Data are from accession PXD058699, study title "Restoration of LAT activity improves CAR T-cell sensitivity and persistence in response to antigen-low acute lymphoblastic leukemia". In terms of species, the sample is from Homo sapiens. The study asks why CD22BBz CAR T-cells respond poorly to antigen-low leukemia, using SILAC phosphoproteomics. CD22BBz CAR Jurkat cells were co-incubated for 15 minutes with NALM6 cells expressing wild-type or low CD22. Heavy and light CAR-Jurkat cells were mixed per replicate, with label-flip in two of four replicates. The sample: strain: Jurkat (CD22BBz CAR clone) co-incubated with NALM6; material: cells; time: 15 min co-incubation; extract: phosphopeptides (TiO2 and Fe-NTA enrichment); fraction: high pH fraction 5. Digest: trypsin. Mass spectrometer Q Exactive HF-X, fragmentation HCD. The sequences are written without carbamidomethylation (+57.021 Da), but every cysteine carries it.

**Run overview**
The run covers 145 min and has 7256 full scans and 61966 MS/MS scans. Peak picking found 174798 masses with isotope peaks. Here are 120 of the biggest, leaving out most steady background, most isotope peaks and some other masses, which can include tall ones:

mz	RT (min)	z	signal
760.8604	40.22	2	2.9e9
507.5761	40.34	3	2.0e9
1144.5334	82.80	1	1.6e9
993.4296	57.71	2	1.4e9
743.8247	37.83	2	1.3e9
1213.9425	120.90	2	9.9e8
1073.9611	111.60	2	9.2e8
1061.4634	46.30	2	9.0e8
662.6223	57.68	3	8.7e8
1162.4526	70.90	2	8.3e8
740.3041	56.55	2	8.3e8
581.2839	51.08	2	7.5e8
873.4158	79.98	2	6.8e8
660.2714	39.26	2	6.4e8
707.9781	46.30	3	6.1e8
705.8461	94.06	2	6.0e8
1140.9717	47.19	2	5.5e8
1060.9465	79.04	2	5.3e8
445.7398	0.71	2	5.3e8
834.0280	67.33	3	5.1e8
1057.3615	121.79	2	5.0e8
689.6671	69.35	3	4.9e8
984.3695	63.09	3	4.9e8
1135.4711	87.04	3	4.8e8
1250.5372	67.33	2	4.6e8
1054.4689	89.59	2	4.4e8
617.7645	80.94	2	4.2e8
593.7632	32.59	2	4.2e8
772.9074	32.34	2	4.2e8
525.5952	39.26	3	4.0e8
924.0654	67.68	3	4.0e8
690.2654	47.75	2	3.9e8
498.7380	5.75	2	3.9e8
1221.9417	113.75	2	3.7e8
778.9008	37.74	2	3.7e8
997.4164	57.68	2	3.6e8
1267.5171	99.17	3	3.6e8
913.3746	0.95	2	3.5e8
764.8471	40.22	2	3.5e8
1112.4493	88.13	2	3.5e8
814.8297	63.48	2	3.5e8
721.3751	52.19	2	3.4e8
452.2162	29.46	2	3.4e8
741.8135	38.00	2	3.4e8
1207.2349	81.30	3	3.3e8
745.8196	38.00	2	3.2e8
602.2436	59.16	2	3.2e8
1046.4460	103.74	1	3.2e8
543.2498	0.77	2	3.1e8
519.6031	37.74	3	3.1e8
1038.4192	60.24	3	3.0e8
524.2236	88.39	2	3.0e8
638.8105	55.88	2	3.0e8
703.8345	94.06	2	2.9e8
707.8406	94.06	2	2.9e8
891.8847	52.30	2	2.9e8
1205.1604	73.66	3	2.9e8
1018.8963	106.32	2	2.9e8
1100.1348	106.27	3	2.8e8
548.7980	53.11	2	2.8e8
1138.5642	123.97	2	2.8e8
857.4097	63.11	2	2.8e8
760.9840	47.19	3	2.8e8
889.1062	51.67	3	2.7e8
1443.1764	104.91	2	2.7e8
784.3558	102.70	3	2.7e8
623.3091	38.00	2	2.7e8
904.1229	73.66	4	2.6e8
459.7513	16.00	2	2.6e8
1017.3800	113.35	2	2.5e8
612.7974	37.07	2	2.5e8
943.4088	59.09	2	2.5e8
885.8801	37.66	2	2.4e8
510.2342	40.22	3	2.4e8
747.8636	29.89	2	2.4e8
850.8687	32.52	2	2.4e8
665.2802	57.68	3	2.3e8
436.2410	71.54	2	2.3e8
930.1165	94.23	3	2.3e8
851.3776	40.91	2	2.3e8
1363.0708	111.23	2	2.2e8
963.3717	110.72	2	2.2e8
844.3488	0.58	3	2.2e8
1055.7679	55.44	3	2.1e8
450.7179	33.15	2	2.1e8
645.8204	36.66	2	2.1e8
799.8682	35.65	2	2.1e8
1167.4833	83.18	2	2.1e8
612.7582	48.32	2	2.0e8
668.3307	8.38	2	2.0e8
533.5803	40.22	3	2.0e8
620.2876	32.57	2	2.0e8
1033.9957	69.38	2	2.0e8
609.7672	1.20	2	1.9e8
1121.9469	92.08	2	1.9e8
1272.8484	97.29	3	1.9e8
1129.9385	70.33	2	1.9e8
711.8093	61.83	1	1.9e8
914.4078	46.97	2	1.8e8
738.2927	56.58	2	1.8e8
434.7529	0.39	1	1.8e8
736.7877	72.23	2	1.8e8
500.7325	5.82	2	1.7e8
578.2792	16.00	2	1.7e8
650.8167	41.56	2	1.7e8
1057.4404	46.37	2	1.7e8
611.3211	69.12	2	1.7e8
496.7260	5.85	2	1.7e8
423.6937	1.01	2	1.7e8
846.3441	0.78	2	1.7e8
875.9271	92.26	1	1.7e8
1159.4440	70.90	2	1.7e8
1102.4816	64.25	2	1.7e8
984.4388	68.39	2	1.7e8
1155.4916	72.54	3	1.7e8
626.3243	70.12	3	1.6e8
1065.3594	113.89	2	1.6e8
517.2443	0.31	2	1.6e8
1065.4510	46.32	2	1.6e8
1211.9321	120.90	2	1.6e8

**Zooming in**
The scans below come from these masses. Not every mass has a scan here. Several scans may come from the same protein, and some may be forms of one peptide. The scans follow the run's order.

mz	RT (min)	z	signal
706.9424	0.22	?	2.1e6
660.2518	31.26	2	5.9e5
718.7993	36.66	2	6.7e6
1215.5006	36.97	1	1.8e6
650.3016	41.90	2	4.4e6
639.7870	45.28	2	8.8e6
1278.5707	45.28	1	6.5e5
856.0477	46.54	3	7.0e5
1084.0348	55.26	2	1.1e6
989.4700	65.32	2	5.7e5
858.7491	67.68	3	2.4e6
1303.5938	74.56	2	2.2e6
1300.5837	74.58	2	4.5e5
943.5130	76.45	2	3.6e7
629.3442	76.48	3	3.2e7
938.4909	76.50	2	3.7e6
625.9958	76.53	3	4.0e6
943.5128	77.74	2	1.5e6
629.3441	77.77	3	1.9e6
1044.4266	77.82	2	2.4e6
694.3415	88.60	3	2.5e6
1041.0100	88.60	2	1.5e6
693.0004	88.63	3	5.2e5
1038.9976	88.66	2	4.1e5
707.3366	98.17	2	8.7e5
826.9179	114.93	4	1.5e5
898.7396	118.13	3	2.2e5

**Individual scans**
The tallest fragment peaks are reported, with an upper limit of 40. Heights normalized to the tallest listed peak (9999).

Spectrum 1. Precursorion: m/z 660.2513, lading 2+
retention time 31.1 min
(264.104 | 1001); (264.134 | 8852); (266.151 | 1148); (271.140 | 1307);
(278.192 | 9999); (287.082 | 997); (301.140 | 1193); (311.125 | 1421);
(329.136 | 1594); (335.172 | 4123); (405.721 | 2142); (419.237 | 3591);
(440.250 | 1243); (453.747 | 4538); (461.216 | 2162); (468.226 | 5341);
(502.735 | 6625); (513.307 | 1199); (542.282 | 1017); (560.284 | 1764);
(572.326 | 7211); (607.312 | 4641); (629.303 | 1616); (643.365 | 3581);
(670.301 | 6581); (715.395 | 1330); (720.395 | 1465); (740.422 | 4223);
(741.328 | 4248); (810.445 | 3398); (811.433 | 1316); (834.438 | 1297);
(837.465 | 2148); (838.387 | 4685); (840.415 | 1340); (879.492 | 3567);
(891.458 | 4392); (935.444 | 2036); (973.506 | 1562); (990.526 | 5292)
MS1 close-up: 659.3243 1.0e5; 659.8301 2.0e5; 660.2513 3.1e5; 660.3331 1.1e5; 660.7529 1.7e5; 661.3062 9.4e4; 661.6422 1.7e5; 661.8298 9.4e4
Identified fragments:
278.192 → y2
670.301 → y6
838.387 → y8
935.444 → y9
468.226 → y9^2
572.326 → y6-H3PO4
643.365 → y7-H3PO4
837.465 → y9-H3PO4
419.237 → y9-H3PO4^2
502.735 → y10-H3PO4^2
287.082 → b3-H3PO4
266.151 → internal PPA
Suggested sequence: GCS[+79.9663]PPAPAGS[+79.9663]PR[+6.0201]
Posterior probability: 0.99
Other candidates: none in contention
Source protein: Protein FAM117A (FAM117A, Q9C073)

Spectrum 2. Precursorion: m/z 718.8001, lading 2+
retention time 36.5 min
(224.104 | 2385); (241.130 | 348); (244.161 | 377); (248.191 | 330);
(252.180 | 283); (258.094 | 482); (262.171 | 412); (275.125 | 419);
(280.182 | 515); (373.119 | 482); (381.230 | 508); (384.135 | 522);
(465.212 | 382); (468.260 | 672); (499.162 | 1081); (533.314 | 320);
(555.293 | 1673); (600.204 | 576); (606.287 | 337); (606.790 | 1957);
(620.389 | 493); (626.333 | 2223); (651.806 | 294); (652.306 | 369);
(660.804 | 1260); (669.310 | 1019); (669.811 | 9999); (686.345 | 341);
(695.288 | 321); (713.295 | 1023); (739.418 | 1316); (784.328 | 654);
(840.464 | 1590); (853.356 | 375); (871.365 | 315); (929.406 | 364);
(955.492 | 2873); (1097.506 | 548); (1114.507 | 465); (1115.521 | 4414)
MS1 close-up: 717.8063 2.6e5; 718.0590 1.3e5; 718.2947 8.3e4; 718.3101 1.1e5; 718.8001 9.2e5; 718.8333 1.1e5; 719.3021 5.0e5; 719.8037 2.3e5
Identified fragments:
280.182 → y2
381.230 → y3
468.260 → y4
555.293 → y5
626.333 → y6
739.418 → y7
840.464 → y8
955.492 → y9
1115.521 → y10
606.790 → y11^2
262.171 → y2-H2O
1097.506 → y10-H2O
224.104 → b3-H3PO4
384.135 → b4-H3PO4
499.162 → b5-H3PO4
600.204 → b6-H3PO4
713.295 → b7-H3PO4
784.328 → b8-H3PO4
871.365 → b9-H3PO4
669.811 → precursor-H3PO4^2
373.119 → internal PCD
Suggested sequence: GS[+79.9663]PCDTLASSTEK[+4.0251]
Posterior probability: 0.99
Other candidates: none in contention
Source protein: Nuclear receptor coactivator 1 (NCOA1, Q15788)

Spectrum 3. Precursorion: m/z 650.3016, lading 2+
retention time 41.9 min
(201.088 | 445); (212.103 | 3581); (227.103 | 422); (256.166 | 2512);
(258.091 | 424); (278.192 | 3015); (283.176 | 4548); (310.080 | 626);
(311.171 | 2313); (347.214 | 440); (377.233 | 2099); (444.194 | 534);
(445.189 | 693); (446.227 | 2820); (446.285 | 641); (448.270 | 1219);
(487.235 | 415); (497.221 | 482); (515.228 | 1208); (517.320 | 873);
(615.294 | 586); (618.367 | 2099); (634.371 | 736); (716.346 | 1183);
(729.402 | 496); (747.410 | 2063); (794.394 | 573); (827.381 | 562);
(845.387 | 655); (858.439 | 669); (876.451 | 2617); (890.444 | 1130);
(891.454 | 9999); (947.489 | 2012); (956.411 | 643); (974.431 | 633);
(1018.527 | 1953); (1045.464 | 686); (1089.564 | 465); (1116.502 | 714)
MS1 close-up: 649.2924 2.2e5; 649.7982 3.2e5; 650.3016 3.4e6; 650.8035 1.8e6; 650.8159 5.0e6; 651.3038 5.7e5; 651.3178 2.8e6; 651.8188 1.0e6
Identified fragments:
377.233 → y3
448.270 → y4
634.371 → y6
794.394 → y7
891.454 → y8
446.227 → y8^2
310.080 → b3
212.103 → b3-H3PO4
311.171 → b4-H3PO4
227.103 → internal PE
258.091 → internal PC
444.194 → internal VPCS
515.228 → internal PCSVA
Suggested sequence: AAS[+79.9663]VPCSVAPEK[+4.0251]
Posterior probability: 0.99
Other candidates: none in contention
Source protein: Protein FAM117A (FAM117A, Q9C073)

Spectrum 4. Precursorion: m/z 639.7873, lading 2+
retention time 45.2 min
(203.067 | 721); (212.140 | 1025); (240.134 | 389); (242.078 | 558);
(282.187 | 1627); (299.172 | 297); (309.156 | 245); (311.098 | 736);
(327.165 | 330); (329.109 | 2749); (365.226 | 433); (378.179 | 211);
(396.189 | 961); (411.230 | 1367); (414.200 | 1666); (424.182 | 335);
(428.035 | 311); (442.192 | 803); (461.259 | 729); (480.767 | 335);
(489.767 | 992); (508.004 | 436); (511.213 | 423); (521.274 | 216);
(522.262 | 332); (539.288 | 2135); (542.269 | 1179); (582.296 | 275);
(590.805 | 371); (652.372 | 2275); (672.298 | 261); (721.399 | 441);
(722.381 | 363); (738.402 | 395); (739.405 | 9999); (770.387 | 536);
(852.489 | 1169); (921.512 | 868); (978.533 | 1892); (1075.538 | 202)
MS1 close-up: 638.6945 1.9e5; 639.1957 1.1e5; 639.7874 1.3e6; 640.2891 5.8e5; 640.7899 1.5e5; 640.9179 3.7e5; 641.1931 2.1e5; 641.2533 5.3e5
Identified fragments:
282.187 → y2
411.230 → y3
539.288 → y4
652.372 → y5
739.405 → y6
852.489 → y7
203.067 → b2
521.274 → y4-H2O
522.262 → y4-NH3
721.399 → y6-H2O
722.381 → y6-NH3
921.512 → y8-H3PO4
461.259 → y8-H3PO4^2
978.533 → y9-H3PO4
489.767 → y9-H3PO4^2
242.078 → b3-H2O
329.109 → b4-H3PO4
442.192 → b5-H3PO4
590.805 → precursor-H3PO4^2
Suggested sequence: DSGS[+79.9663]ISLQETR[+6.0201]
Posterior probability: 0.99
Other candidates: none in contention
Source protein: STE20-like serine/threonine-protein kinase (SLK, Q9H2G2)

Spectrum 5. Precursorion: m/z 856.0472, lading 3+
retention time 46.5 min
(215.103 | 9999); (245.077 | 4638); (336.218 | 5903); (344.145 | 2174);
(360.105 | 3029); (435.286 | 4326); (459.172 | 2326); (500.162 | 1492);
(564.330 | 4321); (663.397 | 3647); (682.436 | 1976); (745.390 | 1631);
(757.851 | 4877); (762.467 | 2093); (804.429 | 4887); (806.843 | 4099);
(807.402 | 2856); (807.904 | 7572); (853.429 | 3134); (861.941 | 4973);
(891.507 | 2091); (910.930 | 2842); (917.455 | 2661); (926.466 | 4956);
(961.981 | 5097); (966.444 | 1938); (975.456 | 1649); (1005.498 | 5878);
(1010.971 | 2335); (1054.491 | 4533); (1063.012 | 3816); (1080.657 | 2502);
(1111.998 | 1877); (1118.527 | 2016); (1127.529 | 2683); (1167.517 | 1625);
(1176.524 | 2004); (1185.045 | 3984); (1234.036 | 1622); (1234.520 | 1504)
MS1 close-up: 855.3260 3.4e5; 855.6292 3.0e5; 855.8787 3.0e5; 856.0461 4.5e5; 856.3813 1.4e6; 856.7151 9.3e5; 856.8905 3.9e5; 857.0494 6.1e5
Identified fragments:
336.218 → y3
435.286 → y4
564.330 → y5
663.397 → y6
762.467 → y7
891.507 → y8
1080.657 → y10
910.930 → y16^2
975.456 → y17^2
1010.971 → y18^2
1054.491 → y19^2
1111.998 → y20^2
1176.524 → y21^2
1234.036 → y22^2
215.103 → b2
344.145 → b3
459.172 → b4
804.429 → y15-H3PO4^2
861.941 → y16-H3PO4^2
926.466 → y17-H3PO4^2
966.444 → y17-H2O^2
961.981 → y18-H3PO4^2
1005.498 → y19-H3PO4^2
1063.012 → y20-H3PO4^2
1127.529 → y21-H3PO4^2
1167.517 → y21-H2O^2
1185.045 → y22-H3PO4^2
245.077 → internal DE
360.105 → internal DED
Suggested sequence: VDEDSAEDTQS[+79.9663]NDGK[+4.0251]EVVEVGQK[+4.0251]
Posterior probability: 0.55
Other candidates: VDEDSAEDT[+79.9663]QSNDGK[+4.0251]EVVEVGQK[+4.0251] [0.45]
The fragments leave the site open.
Source protein: STE20-like serine/threonine-protein kinase (SLK, Q9H2G2)

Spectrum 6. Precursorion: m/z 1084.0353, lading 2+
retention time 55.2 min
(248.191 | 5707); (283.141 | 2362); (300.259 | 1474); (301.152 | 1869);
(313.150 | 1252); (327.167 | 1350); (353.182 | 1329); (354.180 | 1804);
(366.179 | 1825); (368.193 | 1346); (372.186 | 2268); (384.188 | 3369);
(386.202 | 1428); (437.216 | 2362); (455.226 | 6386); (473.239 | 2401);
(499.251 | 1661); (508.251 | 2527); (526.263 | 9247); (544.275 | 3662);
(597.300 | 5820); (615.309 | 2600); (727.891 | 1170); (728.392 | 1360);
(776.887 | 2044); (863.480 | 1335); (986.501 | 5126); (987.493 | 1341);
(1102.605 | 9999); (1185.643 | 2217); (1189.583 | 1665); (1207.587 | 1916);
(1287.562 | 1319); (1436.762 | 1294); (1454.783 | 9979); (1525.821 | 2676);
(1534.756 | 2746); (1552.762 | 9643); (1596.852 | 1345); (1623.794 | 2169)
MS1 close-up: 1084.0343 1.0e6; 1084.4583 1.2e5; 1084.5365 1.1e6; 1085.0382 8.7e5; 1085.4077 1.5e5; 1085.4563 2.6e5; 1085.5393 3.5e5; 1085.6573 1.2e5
Identified fragments:
248.191 → y2
863.480 → y8
1102.605 → y11
1552.762 → y15
776.887 → y15^2
1623.794 → y16
301.152 → b4
372.186 → b5
473.239 → b6
544.275 → b7
615.309 → b8
1185.643 → y12-H3PO4
1454.783 → y15-H3PO4
1534.756 → y15-H2O
727.891 → y15-H3PO4^2
1525.821 → y16-H3PO4
1596.852 → y17-H3PO4
283.141 → b4-H2O
354.180 → b5-H2O
455.226 → b6-H2O
526.263 → b7-H2O
597.300 → b8-H2O
368.193 → internal PAAQ
728.392 → y15-H3PO4^2 iso1
Suggested sequence: AASAATAAPTAT[+79.9663]PAAQESGTIPK[+4.0251]
Posterior probability: 0.90
Other candidates: none in contention
Source protein: Alkyldihydroxyacetonephosphate synthase, peroxisomal (AGPS, O00116)

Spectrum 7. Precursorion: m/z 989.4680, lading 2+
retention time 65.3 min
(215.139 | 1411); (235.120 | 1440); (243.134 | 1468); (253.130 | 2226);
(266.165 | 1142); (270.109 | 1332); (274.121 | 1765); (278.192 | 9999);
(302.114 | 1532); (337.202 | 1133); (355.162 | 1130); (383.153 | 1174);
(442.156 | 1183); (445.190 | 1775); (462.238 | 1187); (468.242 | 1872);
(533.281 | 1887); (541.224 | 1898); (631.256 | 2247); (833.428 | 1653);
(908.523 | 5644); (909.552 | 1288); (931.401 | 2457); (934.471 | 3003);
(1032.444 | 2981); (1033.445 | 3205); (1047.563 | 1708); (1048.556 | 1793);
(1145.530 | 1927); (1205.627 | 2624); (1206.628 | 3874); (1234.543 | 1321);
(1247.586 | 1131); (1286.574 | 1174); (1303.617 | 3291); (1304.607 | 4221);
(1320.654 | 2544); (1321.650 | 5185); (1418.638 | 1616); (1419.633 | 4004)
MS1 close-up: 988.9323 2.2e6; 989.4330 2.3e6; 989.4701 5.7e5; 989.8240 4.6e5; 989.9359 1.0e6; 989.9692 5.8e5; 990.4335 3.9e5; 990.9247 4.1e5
Identified fragments:
266.165 → y2
337.202 → y3
468.242 → y4
243.134 → b2
1234.543 → b10
215.139 → a2
Suggested sequence: LEYNYNSHNVYIMADK[+4.0251]
Posterior probability: 0.75
Other candidates: none in contention
Source protein: Green fluorescent protein (GFP, P42212, Aequorea victoria), if the peptide is right

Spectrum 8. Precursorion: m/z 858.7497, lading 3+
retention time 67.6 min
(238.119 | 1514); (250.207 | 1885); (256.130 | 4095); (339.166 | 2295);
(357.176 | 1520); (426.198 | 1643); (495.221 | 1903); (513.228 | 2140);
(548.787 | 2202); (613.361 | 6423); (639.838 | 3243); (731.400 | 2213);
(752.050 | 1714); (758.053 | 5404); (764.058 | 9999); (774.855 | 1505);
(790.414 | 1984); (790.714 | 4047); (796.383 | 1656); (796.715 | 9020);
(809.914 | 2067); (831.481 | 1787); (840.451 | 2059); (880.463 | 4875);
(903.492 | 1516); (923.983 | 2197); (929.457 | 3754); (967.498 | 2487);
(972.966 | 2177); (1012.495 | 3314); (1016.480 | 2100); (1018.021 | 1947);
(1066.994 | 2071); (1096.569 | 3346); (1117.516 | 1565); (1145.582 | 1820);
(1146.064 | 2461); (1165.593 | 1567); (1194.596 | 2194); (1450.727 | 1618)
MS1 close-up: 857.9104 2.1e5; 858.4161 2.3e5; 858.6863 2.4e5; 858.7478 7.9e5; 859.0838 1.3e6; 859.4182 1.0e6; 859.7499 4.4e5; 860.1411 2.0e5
Identified fragments:
250.207 → y2
613.361 → y5
1096.569 → y9
548.787 → y9^2
774.855 → y13^2
929.457 → y16^2
972.966 → y17^2
1016.480 → y18^2
1066.994 → y19^2
1117.516 → y20^2
1146.064 → y21^2
796.715 → y22^3
1165.593 → y10-H3PO4
639.838 → y11-H3PO4^2
1450.727 → y13-H3PO4
880.463 → y16-H3PO4^2
923.983 → y17-H3PO4^2
967.498 → y18-H3PO4^2
1018.021 → y19-H3PO4^2
1145.582 → y22-H3PO4^2
796.383 → b9-H2O
238.119 → internal PGT-H2O
256.130 → internal PGT
357.176 → internal PGTT
Suggested sequence: SVPGTTSSPLVGDIS[+79.9663]PK[+4.0251]SS[+79.9663]PHEVK[+4.0251]
Posterior probability: 0.80
Other candidates: SVPGTTSSPLVGDIS[+79.9663]PK[+4.0251]S[+79.9663]SPHEVK[+4.0251] [0.20]
The fragments leave the site open.
Source protein: Sex comb on midleg-like protein 2 (SCML2, Q9UQR0)

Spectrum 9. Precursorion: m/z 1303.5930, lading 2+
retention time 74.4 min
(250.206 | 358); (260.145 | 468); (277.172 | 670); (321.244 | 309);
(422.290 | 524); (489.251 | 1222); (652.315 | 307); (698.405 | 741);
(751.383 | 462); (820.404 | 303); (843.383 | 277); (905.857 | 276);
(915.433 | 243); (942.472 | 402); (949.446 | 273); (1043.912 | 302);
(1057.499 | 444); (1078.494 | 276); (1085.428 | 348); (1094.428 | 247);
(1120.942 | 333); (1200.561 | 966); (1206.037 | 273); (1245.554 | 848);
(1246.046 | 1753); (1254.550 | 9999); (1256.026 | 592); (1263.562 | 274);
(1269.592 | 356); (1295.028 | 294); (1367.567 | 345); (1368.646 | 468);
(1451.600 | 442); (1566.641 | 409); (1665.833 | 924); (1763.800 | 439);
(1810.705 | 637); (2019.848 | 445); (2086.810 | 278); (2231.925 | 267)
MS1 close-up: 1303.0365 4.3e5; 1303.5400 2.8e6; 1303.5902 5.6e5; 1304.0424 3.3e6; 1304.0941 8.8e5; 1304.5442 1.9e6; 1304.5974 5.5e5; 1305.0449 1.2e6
Identified fragments:
915.433 → y8
1200.561 → y11
1367.567 → y12
1763.800 → y16
843.383 → b8
1269.592 → y12-H3PO4
1368.646 → y13-H3PO4
1665.833 → y16-H3PO4
Suggested sequence: LTGQQGEEPSLVS[+79.9663]PSTSCGSLTER[+6.0201]
Posterior probability: 0.60
Other candidates: none in contention
Source protein: A-kinase anchor protein 9 (AKAP9, Q99996), if the peptide is right

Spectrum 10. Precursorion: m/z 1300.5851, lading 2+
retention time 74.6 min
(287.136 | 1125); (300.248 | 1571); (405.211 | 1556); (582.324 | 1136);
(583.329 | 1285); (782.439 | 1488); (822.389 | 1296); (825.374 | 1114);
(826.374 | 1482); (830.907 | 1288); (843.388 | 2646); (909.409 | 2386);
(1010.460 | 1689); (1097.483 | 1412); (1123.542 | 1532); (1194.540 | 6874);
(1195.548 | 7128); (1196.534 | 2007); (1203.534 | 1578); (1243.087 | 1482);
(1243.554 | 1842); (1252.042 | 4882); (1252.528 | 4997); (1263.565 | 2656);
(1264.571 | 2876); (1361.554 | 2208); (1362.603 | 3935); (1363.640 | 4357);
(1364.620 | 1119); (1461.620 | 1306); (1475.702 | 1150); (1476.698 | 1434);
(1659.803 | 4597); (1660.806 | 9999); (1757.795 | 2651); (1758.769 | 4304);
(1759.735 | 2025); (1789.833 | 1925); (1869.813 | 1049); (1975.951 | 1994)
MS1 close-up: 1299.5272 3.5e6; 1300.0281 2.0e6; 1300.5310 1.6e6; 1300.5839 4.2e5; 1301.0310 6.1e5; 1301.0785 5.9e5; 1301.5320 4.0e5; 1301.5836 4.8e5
Identified fragments:
405.211 → y3
822.389 → y7
909.409 → y8
1010.460 → y9
1097.483 → y10
1194.540 → y11
1361.554 → y12
1757.795 → y16
843.388 → b8
287.136 → y2-NH3
1263.565 → y12-H3PO4
1475.702 → y14-H3PO4
1659.803 → y16-H3PO4
1869.813 → y17-NH3
825.374 → b8-H2O
826.374 → b8-NH3
1123.542 → b11-NH3
1195.548 → y11 iso1
1264.571 → y12-H3PO4 iso1
1476.698 → y14-H3PO4 iso1
Suggested sequence: LTGQQGEEPSLVS[+79.9663]PSTSCGSLTER
Posterior probability: 0.90
Other candidates: none in contention
Source protein: A-kinase anchor protein 9 (AKAP9, Q99996)

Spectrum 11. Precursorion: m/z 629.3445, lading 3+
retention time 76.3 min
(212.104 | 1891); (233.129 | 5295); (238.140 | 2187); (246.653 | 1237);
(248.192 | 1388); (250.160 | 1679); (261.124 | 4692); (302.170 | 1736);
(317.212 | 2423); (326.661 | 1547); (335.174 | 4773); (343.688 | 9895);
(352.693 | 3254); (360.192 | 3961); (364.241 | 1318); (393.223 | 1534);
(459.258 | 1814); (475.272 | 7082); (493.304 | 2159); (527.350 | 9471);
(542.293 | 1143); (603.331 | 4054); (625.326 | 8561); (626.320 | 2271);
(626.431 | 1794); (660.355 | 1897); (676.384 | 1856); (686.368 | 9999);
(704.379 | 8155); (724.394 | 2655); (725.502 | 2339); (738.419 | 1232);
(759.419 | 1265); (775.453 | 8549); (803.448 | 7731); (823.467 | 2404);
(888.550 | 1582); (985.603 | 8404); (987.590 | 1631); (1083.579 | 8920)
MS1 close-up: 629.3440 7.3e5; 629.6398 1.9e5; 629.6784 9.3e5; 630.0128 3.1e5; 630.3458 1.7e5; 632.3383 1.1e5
Identified fragments:
248.192 → y2
625.326 → y5
724.394 → y6
823.467 → y7
1083.579 → y9
542.293 → y9^2
250.160 → b2
475.272 → b4
238.140 → b4^2
603.331 → b5
302.170 → b5^2
704.379 → b6
352.693 → b6^2
803.448 → b7
317.212 → y3-H3PO4
527.350 → y5-H3PO4
888.550 → y8-H3PO4
985.603 → y9-H3PO4
493.304 → y9-H3PO4^2
686.368 → b6-H2O
343.688 → b6-H2O^2
393.223 → b7-H2O^2
676.384 → a6
775.453 → a7
233.129 → internal PY-CO
261.124 → internal PY
360.192 → internal VPY
459.258 → internal VPYV
Suggested sequence: R[+6.0201]SPQQTVPYVVPLS[+79.9663]PK[+4.0251]
Posterior probability: 0.99
Other candidates: none in contention
Source protein: Sex comb on midleg-like protein 2 (SCML2, Q9UQR0)

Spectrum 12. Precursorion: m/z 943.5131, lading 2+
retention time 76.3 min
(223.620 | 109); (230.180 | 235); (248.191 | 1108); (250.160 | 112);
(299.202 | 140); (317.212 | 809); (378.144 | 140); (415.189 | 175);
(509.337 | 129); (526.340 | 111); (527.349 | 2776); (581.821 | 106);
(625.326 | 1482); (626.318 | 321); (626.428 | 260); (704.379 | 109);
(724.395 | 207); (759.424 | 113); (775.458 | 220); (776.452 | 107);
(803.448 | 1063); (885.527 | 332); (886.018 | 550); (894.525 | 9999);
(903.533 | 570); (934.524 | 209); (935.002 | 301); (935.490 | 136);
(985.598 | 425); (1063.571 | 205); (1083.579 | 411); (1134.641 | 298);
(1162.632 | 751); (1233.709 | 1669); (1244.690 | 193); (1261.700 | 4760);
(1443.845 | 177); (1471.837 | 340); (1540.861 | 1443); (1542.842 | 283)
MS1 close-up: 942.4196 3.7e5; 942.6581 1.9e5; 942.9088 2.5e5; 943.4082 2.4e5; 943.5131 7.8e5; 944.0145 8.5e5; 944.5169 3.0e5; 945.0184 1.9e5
Same neutral mass as scan 11, in a different charge state and at about the same time. Recurring here: that scan's b2, b6, b7, y2, y5, y6 and y9.
Identified fragments:
248.191 → y2
415.189 → y3
625.326 → y5
724.395 → y6
1083.579 → y9
250.160 → b2
704.379 → b6
803.448 → b7
1063.571 → b9
1162.632 → b10
581.821 → b10^2
1261.700 → b11
1471.837 → b13
230.180 → y2-H2O
317.212 → y3-H3PO4
527.349 → y5-H3PO4
985.598 → y9-H3PO4
1540.861 → b14-H3PO4
1134.641 → a10
1233.709 → a11
1443.845 → a13
894.525 → precursor-H3PO4^2
935.002 → precursor-NH3^2
378.144 → internal PLS[+79.9663]
Suggested sequence: R[+6.0201]SPQQTVPYVVPLS[+79.9663]PK[+4.0251]
Posterior probability: 0.99
Other candidates: none in contention
Source protein: Sex comb on midleg-like protein 2 (SCML2, Q9UQR0)

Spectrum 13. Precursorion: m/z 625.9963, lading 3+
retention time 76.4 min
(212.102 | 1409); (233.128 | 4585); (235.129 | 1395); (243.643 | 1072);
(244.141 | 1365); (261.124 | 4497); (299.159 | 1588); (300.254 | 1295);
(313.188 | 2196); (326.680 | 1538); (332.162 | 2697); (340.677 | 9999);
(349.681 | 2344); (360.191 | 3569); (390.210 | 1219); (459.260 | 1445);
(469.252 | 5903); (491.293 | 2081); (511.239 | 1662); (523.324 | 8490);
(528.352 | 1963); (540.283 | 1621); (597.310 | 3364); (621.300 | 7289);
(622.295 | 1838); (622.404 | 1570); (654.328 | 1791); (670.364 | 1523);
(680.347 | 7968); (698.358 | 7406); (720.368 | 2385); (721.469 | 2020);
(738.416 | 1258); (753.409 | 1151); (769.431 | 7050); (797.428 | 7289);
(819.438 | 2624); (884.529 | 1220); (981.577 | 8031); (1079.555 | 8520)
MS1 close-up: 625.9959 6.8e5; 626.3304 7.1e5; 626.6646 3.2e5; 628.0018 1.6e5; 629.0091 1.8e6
Identified fragments:
621.300 → y5
720.368 → y6
819.438 → y7
1079.555 → y9
540.283 → y9^2
244.141 → b2
469.252 → b4
235.129 → b4^2
597.310 → b5
299.159 → b5^2
698.358 → b6
349.681 → b6^2
797.428 → b7
313.188 → y3-H3PO4
523.324 → y5-H3PO4
884.529 → y8-H3PO4
981.577 → y9-H3PO4
491.293 → y9-H3PO4^2
680.347 → b6-H2O
340.677 → b6-H2O^2
390.210 → b7-H2O^2
670.364 → a6
769.431 → a7
233.128 → internal PY-CO
261.124 → internal PY
360.191 → internal VPY
459.260 → internal VPYV
Suggested sequence: RSPQQTVPYVVPLS[+79.9663]PK
Posterior probability: 0.99
Other candidates: none in contention
Source protein: Sex comb on midleg-like protein 2 (SCML2, Q9UQR0)

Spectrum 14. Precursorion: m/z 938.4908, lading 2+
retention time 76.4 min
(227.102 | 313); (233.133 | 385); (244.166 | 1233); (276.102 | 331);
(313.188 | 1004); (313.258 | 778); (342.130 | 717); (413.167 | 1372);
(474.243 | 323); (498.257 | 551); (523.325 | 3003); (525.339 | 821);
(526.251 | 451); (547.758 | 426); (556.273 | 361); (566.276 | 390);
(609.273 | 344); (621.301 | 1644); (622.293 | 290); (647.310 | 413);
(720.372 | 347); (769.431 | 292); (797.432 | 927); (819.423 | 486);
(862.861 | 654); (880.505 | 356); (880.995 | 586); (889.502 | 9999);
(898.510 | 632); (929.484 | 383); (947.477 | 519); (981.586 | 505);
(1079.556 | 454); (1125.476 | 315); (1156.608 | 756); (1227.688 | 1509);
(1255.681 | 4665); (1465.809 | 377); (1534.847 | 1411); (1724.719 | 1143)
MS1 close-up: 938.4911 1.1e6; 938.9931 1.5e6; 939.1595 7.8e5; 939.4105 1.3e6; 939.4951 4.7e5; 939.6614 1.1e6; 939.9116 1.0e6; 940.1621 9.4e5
Same neutral mass as scan 13, in a different charge state and at about the same time. The peaks in common include that scan's b7, y5, y6, y7 and y9.
Identified fragments:
244.166 → y2
621.301 → y5
720.372 → y6
819.423 → y7
1079.556 → y9
797.432 → b7
1156.608 → b10
1255.681 → b11
1465.809 → b13
313.188 → y3-H3PO4
523.325 → y5-H3PO4
981.586 → y9-H3PO4
1534.847 → b14-H3PO4
769.431 → a7
1227.688 → a11
889.502 → precursor-H3PO4^2
929.484 → precursor-H2O^2
Suggested sequence: RSPQQTVPYVVPLS[+79.9663]PK
Posterior probability: 0.90
Other candidates: none in contention
Source protein: Sex comb on midleg-like protein 2 (SCML2, Q9UQR0)

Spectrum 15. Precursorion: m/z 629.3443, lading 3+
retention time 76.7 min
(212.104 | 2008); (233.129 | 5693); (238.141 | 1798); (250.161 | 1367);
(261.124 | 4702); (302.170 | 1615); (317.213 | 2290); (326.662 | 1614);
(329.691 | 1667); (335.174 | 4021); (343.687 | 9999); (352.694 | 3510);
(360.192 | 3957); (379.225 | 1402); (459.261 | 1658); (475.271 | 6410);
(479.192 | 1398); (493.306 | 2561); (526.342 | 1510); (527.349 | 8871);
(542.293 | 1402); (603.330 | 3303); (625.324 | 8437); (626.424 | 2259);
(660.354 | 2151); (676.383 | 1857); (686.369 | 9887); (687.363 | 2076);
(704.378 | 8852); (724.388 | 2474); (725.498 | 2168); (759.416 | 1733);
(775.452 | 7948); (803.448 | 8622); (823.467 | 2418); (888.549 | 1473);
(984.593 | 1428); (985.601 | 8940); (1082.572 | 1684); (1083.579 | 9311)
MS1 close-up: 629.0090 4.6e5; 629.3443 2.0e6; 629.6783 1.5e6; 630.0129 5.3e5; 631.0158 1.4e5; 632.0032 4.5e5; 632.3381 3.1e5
The same neutral mass as scan 12, at another charge and at about the same time. Shared peaks include that scan's b2, b6, b7, y5, y6 and y9.
Identified fragments:
625.324 → y5
724.388 → y6
823.467 → y7
1083.579 → y9
542.293 → y9^2
250.161 → b2
475.271 → b4
238.141 → b4^2
603.330 → b5
302.170 → b5^2
704.378 → b6
352.694 → b6^2
803.448 → b7
317.213 → y3-H3PO4
527.349 → y5-H3PO4
626.424 → y6-H3PO4
888.549 → y8-H3PO4
985.601 → y9-H3PO4
493.306 → y9-H3PO4^2
686.369 → b6-H2O
343.687 → b6-H2O^2
676.383 → a6
775.452 → a7
233.129 → internal PY-CO
261.124 → internal PY
360.192 → internal VPY
459.261 → internal VPYV
Suggested sequence: R[+6.0201]SPQQTVPYVVPLS[+79.9663]PK[+4.0251]
Posterior probability: 0.99
Other candidates: none in contention
Source protein: Sex comb on midleg-like protein 2 (SCML2, Q9UQR0)

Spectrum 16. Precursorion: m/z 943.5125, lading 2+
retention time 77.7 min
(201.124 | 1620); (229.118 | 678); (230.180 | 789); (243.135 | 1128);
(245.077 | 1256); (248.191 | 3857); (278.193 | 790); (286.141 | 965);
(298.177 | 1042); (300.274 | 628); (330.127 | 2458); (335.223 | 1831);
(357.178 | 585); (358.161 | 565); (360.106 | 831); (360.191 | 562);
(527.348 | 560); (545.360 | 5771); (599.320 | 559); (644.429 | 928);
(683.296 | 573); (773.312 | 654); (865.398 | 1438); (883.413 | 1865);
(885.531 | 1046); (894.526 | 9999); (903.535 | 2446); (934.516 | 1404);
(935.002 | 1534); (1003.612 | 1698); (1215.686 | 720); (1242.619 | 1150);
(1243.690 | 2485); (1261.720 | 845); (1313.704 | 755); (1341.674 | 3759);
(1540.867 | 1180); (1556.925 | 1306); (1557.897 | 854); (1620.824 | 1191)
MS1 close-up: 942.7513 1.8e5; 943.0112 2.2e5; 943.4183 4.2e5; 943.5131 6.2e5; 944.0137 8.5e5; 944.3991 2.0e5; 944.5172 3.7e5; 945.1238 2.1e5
Identified fragments:
248.191 → y2
335.223 → y3
545.360 → y5
644.429 → y6
1003.612 → y9
330.127 → b2
683.296 → b5
883.413 → b7
1341.674 → b11
230.180 → y2-H2O
527.348 → y5-H2O
865.398 → b7-H2O
1243.690 → b11-H3PO4
1540.867 → b14-H3PO4
1620.824 → b14-H2O
894.526 → precursor-H3PO4^2
934.516 → precursor-H2O^2
935.002 → precursor-NH3^2
201.124 → internal TV
298.177 → internal TVP
360.191 → internal VPY
Suggested sequence: R[+6.0201]S[+79.9663]PQQTVPYVVPLSPK[+4.0251]
Posterior probability: 0.90
Other candidates: none in contention
Source protein: Sex comb on midleg-like protein 2 (SCML2, Q9UQR0)

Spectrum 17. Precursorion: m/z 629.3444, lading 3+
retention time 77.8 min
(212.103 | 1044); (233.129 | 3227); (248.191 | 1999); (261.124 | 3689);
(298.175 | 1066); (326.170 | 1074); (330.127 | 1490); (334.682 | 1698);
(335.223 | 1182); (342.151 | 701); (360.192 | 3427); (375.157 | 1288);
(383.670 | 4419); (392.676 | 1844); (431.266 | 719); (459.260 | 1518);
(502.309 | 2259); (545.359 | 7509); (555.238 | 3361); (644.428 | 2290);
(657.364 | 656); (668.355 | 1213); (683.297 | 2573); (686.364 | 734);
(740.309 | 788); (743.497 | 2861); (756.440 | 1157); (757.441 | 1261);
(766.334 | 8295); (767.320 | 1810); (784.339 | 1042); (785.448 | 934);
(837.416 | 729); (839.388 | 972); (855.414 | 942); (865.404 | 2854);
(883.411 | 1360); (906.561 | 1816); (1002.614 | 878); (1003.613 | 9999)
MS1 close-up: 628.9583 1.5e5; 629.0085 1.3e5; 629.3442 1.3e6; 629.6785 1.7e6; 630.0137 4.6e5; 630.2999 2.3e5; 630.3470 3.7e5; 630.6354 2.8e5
The same neutral mass as scan 16, in a different charge state and at about the same time. The peaks in common include that scan's b2, b5, b7, y2, y3, y5, y6 and y9.
Identified fragments:
248.191 → y2
335.223 → y3
545.359 → y5
644.428 → y6
743.497 → y7
906.561 → y8
1003.613 → y9
502.309 → y9^2
330.127 → b2
555.238 → b4
683.297 → b5
342.151 → b5^2
784.339 → b6
392.676 → b6^2
883.411 → b7
686.364 → b6-H3PO4
766.334 → b6-H2O
767.320 → b6-NH3
383.670 → b6-H2O^2
865.404 → b7-H2O
855.414 → a7
233.129 → internal PY-CO
261.124 → internal PY
298.175 → internal TVP
360.192 → internal VPY
459.260 → internal VPYV
Suggested sequence: R[+6.0201]S[+79.9663]PQQTVPYVVPLSPK[+4.0251]
Posterior probability: 0.99
Other candidates: none in contention
Source protein: Sex comb on midleg-like protein 2 (SCML2, Q9UQR0)

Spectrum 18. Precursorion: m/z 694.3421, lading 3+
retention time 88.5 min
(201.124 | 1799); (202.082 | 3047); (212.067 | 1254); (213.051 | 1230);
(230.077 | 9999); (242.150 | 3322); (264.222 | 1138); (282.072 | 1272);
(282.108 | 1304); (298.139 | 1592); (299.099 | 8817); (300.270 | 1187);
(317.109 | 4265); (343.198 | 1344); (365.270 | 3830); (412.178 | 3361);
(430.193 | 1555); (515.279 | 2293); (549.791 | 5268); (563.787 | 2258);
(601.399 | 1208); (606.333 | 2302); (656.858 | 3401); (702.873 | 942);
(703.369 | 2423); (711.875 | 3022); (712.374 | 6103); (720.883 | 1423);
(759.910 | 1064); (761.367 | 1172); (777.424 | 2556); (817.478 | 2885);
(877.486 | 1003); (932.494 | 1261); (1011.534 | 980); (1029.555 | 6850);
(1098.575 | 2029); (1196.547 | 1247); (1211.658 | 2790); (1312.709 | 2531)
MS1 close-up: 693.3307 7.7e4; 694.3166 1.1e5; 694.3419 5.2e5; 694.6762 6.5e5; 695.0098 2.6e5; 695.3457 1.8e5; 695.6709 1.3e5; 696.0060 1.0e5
Identified fragments:
264.222 → y2
365.270 → y3
601.399 → y5
817.478 → y7
932.494 → y8
1029.555 → y9
515.279 → y9^2
1196.547 → y10
230.077 → b2
317.109 → b3
430.193 → b4
1011.534 → y9-H2O
1098.575 → y10-H3PO4
549.791 → y10-H3PO4^2
1211.658 → y11-H3PO4
606.333 → y11-H3PO4^2
1312.709 → y12-H3PO4
656.858 → y12-H3PO4^2
720.883 → y13-H3PO4^2
761.367 → y13-NH3^2
777.424 → y14-H3PO4^2
877.486 → y16-H3PO4^2
212.067 → b2-H2O
213.051 → b2-NH3
299.099 → b3-H2O
412.178 → b4-H2O
202.082 → a2
201.124 → internal SL
242.150 → internal LQ
343.198 → internal LQT
Suggested sequence: NDSLLQTLS[+79.9663]PDSEHVTLK[+4.0251]
Posterior probability: 0.99
Other candidates: none in contention
Source protein: A-kinase anchor protein 9 (AKAP9, Q99996)

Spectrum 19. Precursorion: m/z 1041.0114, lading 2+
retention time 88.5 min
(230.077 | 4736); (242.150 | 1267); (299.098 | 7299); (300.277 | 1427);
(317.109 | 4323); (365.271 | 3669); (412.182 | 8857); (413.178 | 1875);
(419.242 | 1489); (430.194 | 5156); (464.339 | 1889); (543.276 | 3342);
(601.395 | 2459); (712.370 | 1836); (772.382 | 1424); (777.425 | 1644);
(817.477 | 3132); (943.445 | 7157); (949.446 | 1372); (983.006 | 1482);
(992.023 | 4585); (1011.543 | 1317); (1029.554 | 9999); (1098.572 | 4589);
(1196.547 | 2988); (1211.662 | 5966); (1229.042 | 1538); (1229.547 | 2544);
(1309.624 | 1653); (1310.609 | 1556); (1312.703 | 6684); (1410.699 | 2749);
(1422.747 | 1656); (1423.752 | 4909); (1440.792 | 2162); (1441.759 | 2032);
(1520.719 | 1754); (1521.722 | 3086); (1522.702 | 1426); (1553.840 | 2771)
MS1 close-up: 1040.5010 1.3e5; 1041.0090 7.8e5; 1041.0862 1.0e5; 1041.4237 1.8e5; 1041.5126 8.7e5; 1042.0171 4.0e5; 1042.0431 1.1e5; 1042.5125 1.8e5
Same neutral mass as scan 18, at another charge and at about the same time. Shared peaks include that scan's b2, b3, b4, y3, y5, y7, y9 and y10.
Identified fragments:
365.271 → y3
464.339 → y4
601.395 → y5
817.477 → y7
1029.554 → y9
1196.547 → y10
1309.624 → y11
1410.699 → y12
230.077 → b2
317.109 → b3
430.194 → b4
543.276 → b5
772.382 → b7
1011.543 → y9-H2O
1098.572 → y10-H3PO4
1211.662 → y11-H3PO4
1312.703 → y12-H3PO4
1520.719 → y13-H2O
1521.722 → y13-NH3
1553.840 → y14-H3PO4
777.425 → y14-H3PO4^2
299.098 → b3-H2O
412.182 → b4-H2O
992.023 → precursor-H3PO4^2
242.150 → internal LQ
Suggested sequence: NDSLLQTLS[+79.9663]PDSEHVTLK[+4.0251]
Posterior probability: 0.99
Other candidates: none in contention
Source protein: A-kinase anchor protein 9 (AKAP9, Q99996)

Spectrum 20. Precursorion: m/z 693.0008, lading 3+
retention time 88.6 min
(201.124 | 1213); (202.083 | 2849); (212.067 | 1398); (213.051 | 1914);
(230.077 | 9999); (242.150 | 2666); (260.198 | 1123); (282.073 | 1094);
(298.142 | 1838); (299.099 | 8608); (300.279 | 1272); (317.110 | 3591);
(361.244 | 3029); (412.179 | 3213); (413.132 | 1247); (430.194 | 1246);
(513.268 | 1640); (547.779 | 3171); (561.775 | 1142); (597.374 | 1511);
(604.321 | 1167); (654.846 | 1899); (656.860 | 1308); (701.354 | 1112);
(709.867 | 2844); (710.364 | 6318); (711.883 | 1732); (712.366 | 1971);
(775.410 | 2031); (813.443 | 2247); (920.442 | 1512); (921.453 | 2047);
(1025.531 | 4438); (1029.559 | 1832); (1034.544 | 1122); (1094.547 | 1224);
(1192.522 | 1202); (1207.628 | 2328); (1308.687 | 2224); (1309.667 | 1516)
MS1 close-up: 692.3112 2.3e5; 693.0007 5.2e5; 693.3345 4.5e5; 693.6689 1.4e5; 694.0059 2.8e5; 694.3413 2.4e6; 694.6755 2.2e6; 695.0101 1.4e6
Relative to scan 18, this peptide measures about 4.02 Da lighter. Shared peaks include that scan's b2, b3 and b4. Shifted by that mass: scan 18's y2 to 260.198, y3 to 361.244, y5 to 597.374, y7 to 813.443, y9 to 1025.531.
Identified fragments:
260.198 → y2
361.244 → y3
597.374 → y5
813.443 → y7
1025.531 → y9
513.268 → y9^2
1192.522 → y10
230.077 → b2
317.110 → b3
430.194 → b4
1094.547 → y10-H3PO4
547.779 → y10-H3PO4^2
1207.628 → y11-H3PO4
604.321 → y11-H3PO4^2
1308.687 → y12-H3PO4
654.846 → y12-H3PO4^2
775.410 → y14-H3PO4^2
212.067 → b2-H2O
213.051 → b2-NH3
299.099 → b3-H2O
412.179 → b4-H2O
202.083 → a2
201.124 → internal SL
242.150 → internal LQ
Suggested sequence: NDSLLQTLS[+79.9663]PDSEHVTLK
Posterior probability: 0.99
Other candidates: none in contention
Source protein: A-kinase anchor protein 9 (AKAP9, Q99996)

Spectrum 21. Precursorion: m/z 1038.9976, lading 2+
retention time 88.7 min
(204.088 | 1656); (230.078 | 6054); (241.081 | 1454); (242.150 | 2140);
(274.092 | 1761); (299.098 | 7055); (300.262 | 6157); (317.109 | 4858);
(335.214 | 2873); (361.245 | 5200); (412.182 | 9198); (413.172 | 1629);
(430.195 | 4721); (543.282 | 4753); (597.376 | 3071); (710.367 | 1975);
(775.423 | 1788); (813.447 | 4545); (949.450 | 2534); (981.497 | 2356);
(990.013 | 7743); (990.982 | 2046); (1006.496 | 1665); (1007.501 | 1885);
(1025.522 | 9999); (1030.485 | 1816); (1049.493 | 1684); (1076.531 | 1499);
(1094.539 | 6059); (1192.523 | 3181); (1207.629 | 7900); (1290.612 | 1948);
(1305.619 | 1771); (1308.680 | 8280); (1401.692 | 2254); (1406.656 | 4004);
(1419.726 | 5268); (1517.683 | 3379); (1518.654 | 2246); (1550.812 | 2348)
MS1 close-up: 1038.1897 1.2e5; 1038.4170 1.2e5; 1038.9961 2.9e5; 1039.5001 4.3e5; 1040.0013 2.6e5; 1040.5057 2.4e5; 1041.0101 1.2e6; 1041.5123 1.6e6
The same neutral mass as scan 20, at another charge and at about the same time. The peaks in common include scan 20's b2, b3, b4, y3, y5, y7, y9 and y10.
Identified fragments:
361.245 → y3
597.376 → y5
813.447 → y7
1025.522 → y9
1192.523 → y10
1305.619 → y11
1406.656 → y12
230.078 → b2
317.109 → b3
430.195 → b4
543.282 → b5
1094.539 → y10-H3PO4
1207.629 → y11-H3PO4
1308.680 → y12-H3PO4
1517.683 → y13-NH3
775.423 → y14-H3PO4^2
299.098 → b3-H2O
412.182 → b4-H2O
413.172 → b4-NH3
990.013 → precursor-H3PO4^2
1030.485 → precursor-NH3^2
242.150 → internal LQ
Suggested sequence: NDSLLQTLS[+79.9663]PDSEHVTLK
Posterior probability: 0.99
Other candidates: none in contention
Source protein: A-kinase anchor protein 9 (AKAP9, Q99996)

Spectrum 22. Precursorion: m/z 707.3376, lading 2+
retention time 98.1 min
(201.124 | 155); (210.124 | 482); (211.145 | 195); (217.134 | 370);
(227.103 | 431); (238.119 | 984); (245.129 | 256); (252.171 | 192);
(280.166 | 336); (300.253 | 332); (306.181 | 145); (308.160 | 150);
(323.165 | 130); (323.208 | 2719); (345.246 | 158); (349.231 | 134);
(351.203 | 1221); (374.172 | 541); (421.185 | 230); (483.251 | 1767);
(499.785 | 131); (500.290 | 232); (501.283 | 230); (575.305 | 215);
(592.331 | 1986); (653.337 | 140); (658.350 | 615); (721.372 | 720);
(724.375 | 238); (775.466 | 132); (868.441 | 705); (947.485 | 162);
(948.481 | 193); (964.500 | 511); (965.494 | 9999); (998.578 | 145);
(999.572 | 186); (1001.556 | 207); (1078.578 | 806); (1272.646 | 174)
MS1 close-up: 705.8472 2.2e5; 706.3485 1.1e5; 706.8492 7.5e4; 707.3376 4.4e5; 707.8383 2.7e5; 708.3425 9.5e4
Identified fragments:
592.331 → y4
721.372 → y5
868.441 → y6
965.494 → y7
483.251 → y7^2
1078.578 → y8
575.305 → y4-NH3
947.485 → y7-H2O
238.119 → b3-H3PO4
351.203 → b4-H3PO4
658.350 → precursor-H3PO4^2
211.145 → internal PL
217.134 → internal PF-CO
227.103 → internal EP
245.129 → internal PF
374.172 → internal PFE
948.481 → y7-H2O iso1
Suggested sequence: AS[+79.9663]PLPFEPWQR[+6.0201]
Posterior probability: 0.99
Other candidates: none in contention
Source protein: Protein FAM117A (FAM117A, Q9C073)

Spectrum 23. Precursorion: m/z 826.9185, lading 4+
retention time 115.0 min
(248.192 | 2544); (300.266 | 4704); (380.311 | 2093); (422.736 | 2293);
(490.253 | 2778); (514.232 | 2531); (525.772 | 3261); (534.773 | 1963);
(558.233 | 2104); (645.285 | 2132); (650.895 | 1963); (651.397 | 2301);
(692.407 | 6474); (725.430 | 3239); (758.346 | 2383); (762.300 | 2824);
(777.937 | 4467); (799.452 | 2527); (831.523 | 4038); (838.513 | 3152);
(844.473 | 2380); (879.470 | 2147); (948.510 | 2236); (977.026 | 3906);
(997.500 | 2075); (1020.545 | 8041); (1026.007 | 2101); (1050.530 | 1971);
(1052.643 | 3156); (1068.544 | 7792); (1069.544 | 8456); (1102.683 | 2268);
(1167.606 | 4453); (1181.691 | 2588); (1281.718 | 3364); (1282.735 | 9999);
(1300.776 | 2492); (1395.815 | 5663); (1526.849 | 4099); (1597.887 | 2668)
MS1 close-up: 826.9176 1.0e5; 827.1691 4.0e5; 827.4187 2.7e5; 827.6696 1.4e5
Identified fragments:
248.192 → y2
380.311 → y3
725.430 → y6
838.513 → y7
1052.643 → y9
1181.691 → y10
1282.735 → y11
1395.815 → y12
1526.849 → y13
1597.887 → y14
799.452 → y14^2
1026.007 → y19^2
1069.544 → y20^2
997.500 → b11
1068.544 → b12
534.773 → b12^2
1167.606 → b13
948.510 → y18-H3PO4^2
977.026 → y19-H3PO4^2
1020.545 → y20-H3PO4^2
490.253 → b11-H2O^2
1050.530 → b12-H2O
525.772 → b12-H2O^2
Suggested sequence: K[+4.0251]APGFGGFGSSAVSGGS[+79.9663]TAAMITETIIETDK[+4.0251]PK[+4.0251]
Posterior probability: 0.65
Other candidates: K[+4.0251]APGFGGFGSSAVSGGST[+79.9663]AAMITETIIETDK[+4.0251]PK[+4.0251] [0.20]
The fragments leave the site open.
Source protein: Coatomer subunit delta (ARCN1, P48444)

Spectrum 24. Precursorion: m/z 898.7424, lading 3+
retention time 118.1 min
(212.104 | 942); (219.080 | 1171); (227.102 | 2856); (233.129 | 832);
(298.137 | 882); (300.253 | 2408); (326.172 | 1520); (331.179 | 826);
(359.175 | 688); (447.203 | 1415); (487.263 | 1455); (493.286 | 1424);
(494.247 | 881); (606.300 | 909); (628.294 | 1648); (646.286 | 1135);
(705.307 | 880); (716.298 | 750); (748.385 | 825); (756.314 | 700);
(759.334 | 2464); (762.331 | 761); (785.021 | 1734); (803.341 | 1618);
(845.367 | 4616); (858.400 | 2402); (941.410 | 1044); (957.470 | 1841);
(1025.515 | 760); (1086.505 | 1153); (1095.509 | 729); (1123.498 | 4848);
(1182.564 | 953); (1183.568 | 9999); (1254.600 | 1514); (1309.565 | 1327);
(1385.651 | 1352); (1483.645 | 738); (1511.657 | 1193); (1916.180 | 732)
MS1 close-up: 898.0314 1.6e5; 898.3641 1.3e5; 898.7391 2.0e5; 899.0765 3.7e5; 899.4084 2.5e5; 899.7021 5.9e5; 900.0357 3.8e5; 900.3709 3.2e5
Identified fragments:
628.294 → y5
759.334 → y6
858.400 → y7
957.470 → y8
1086.505 → y9
1183.568 → y10
1254.600 → y11
1385.651 → y12
705.307 → b5
762.331 → b6
1123.498 → b9
1309.565 → b10
1511.657 → b12
494.247 → b4-H3PO4
845.367 → b7-H2O
1025.515 → b9-H3PO4
606.300 → b10-H3PO4^2
646.286 → b10-H2O^2
227.102 → internal PE
326.172 → internal PEV
447.203 → internal PYW
Suggested sequence: R[+6.0201]DS[+79.9663]FIGTPYWMAPEVVMCETSK[+4.0251]
Posterior probability: 0.99
Other candidates: none in contention
Source protein: STE20-like serine/threonine-protein kinase (SLK, Q9H2G2)

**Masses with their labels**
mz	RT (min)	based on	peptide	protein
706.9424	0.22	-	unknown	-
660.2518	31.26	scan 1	GCS[+79.9663]PPAPAGS[+79.9663]PR[+6.0201]	FAM117A
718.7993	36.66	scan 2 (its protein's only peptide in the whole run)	GS[+79.9663]PCDTLASSTEK[+4.0251]	NCOA1 (rests on one peptide)
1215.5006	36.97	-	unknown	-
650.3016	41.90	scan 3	AAS[+79.9663]VPCSVAPEK[+4.0251]	FAM117A
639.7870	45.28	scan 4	DSGS[+79.9663]ISLQETR[+6.0201]	SLK
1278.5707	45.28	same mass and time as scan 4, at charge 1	DSGS[+79.9663]ISLQETR[+6.0201]	SLK
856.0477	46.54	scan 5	VDEDSAEDTQS[+79.9663]NDGK[+4.0251]EVVEVGQK[+4.0251] (site uncertain)	SLK
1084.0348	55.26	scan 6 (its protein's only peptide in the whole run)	AASAATAAPTAT[+79.9663]PAAQESGTIPK[+4.0251]	AGPS (rests on one peptide)
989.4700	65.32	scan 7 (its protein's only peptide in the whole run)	LEYNYNSHNVYIMADK[+4.0251] (uncertain)	GFP, if the peptide is right (rests on one peptide)
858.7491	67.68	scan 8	SVPGTTSSPLVGDIS[+79.9663]PK[+4.0251]SS[+79.9663]PHEVK[+4.0251] (site uncertain)	SCML2
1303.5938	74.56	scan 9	LTGQQGEEPSLVS[+79.9663]PSTSCGSLTER[+6.0201] (uncertain)	AKAP9, if the peptide is right
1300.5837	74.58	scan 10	LTGQQGEEPSLVS[+79.9663]PSTSCGSLTER	AKAP9
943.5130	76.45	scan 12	R[+6.0201]SPQQTVPYVVPLS[+79.9663]PK[+4.0251]	SCML2
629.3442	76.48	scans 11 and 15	R[+6.0201]SPQQTVPYVVPLS[+79.9663]PK[+4.0251]	SCML2
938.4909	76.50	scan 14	RSPQQTVPYVVPLS[+79.9663]PK	SCML2
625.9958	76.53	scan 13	RSPQQTVPYVVPLS[+79.9663]PK	SCML2
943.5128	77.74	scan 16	R[+6.0201]S[+79.9663]PQQTVPYVVPLSPK[+4.0251]	SCML2
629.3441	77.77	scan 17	R[+6.0201]S[+79.9663]PQQTVPYVVPLSPK[+4.0251]	SCML2
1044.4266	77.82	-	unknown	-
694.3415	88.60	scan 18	NDSLLQTLS[+79.9663]PDSEHVTLK[+4.0251]	AKAP9
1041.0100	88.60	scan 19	NDSLLQTLS[+79.9663]PDSEHVTLK[+4.0251]	AKAP9
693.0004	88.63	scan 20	NDSLLQTLS[+79.9663]PDSEHVTLK	AKAP9
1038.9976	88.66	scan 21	NDSLLQTLS[+79.9663]PDSEHVTLK	AKAP9
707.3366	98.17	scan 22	AS[+79.9663]PLPFEPWQR[+6.0201]	FAM117A
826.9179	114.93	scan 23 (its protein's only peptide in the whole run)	K[+4.0251]APGFGGFGSSAVSGGS[+79.9663]TAAMITETIIETDK[+4.0251]PK[+4.0251] (site uncertain)	ARCN1 (rests on one peptide)
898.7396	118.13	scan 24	R[+6.0201]DS[+79.9663]FIGTPYWMAPEVVMCETSK[+4.0251]	SLK

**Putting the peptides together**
- Scans 1, 3 and 22: 3 peptides of Protein FAM117A (FAM117A, Q9C073). These scans cover residues 27-38, 65-76 and 427-437 of its 453 residues.
- Scans 4, 5 and 24: 3 peptides of STE20-like serine/threonine-protein kinase (SLK, Q9H2G2). These scans cover residues 187-208, 561-583 and 776-786 of its 1235 residues.
- Scans 8, 11, 12, 13, 14, 15, 16 and 17: 2 peptides of Sex comb on midleg-like protein 2 (SCML2, Q9UQR0). These scans cover residues 498-513 and 576-599 of its 700 residues.
- Scans 10, 18, 19, 20 and 21: 2 peptides of A-kinase anchor protein 9 (AKAP9, Q99996). These scans cover residues 3564-3587 and 3682-3699 of its 3907 residues. Scan 9 may belong here too.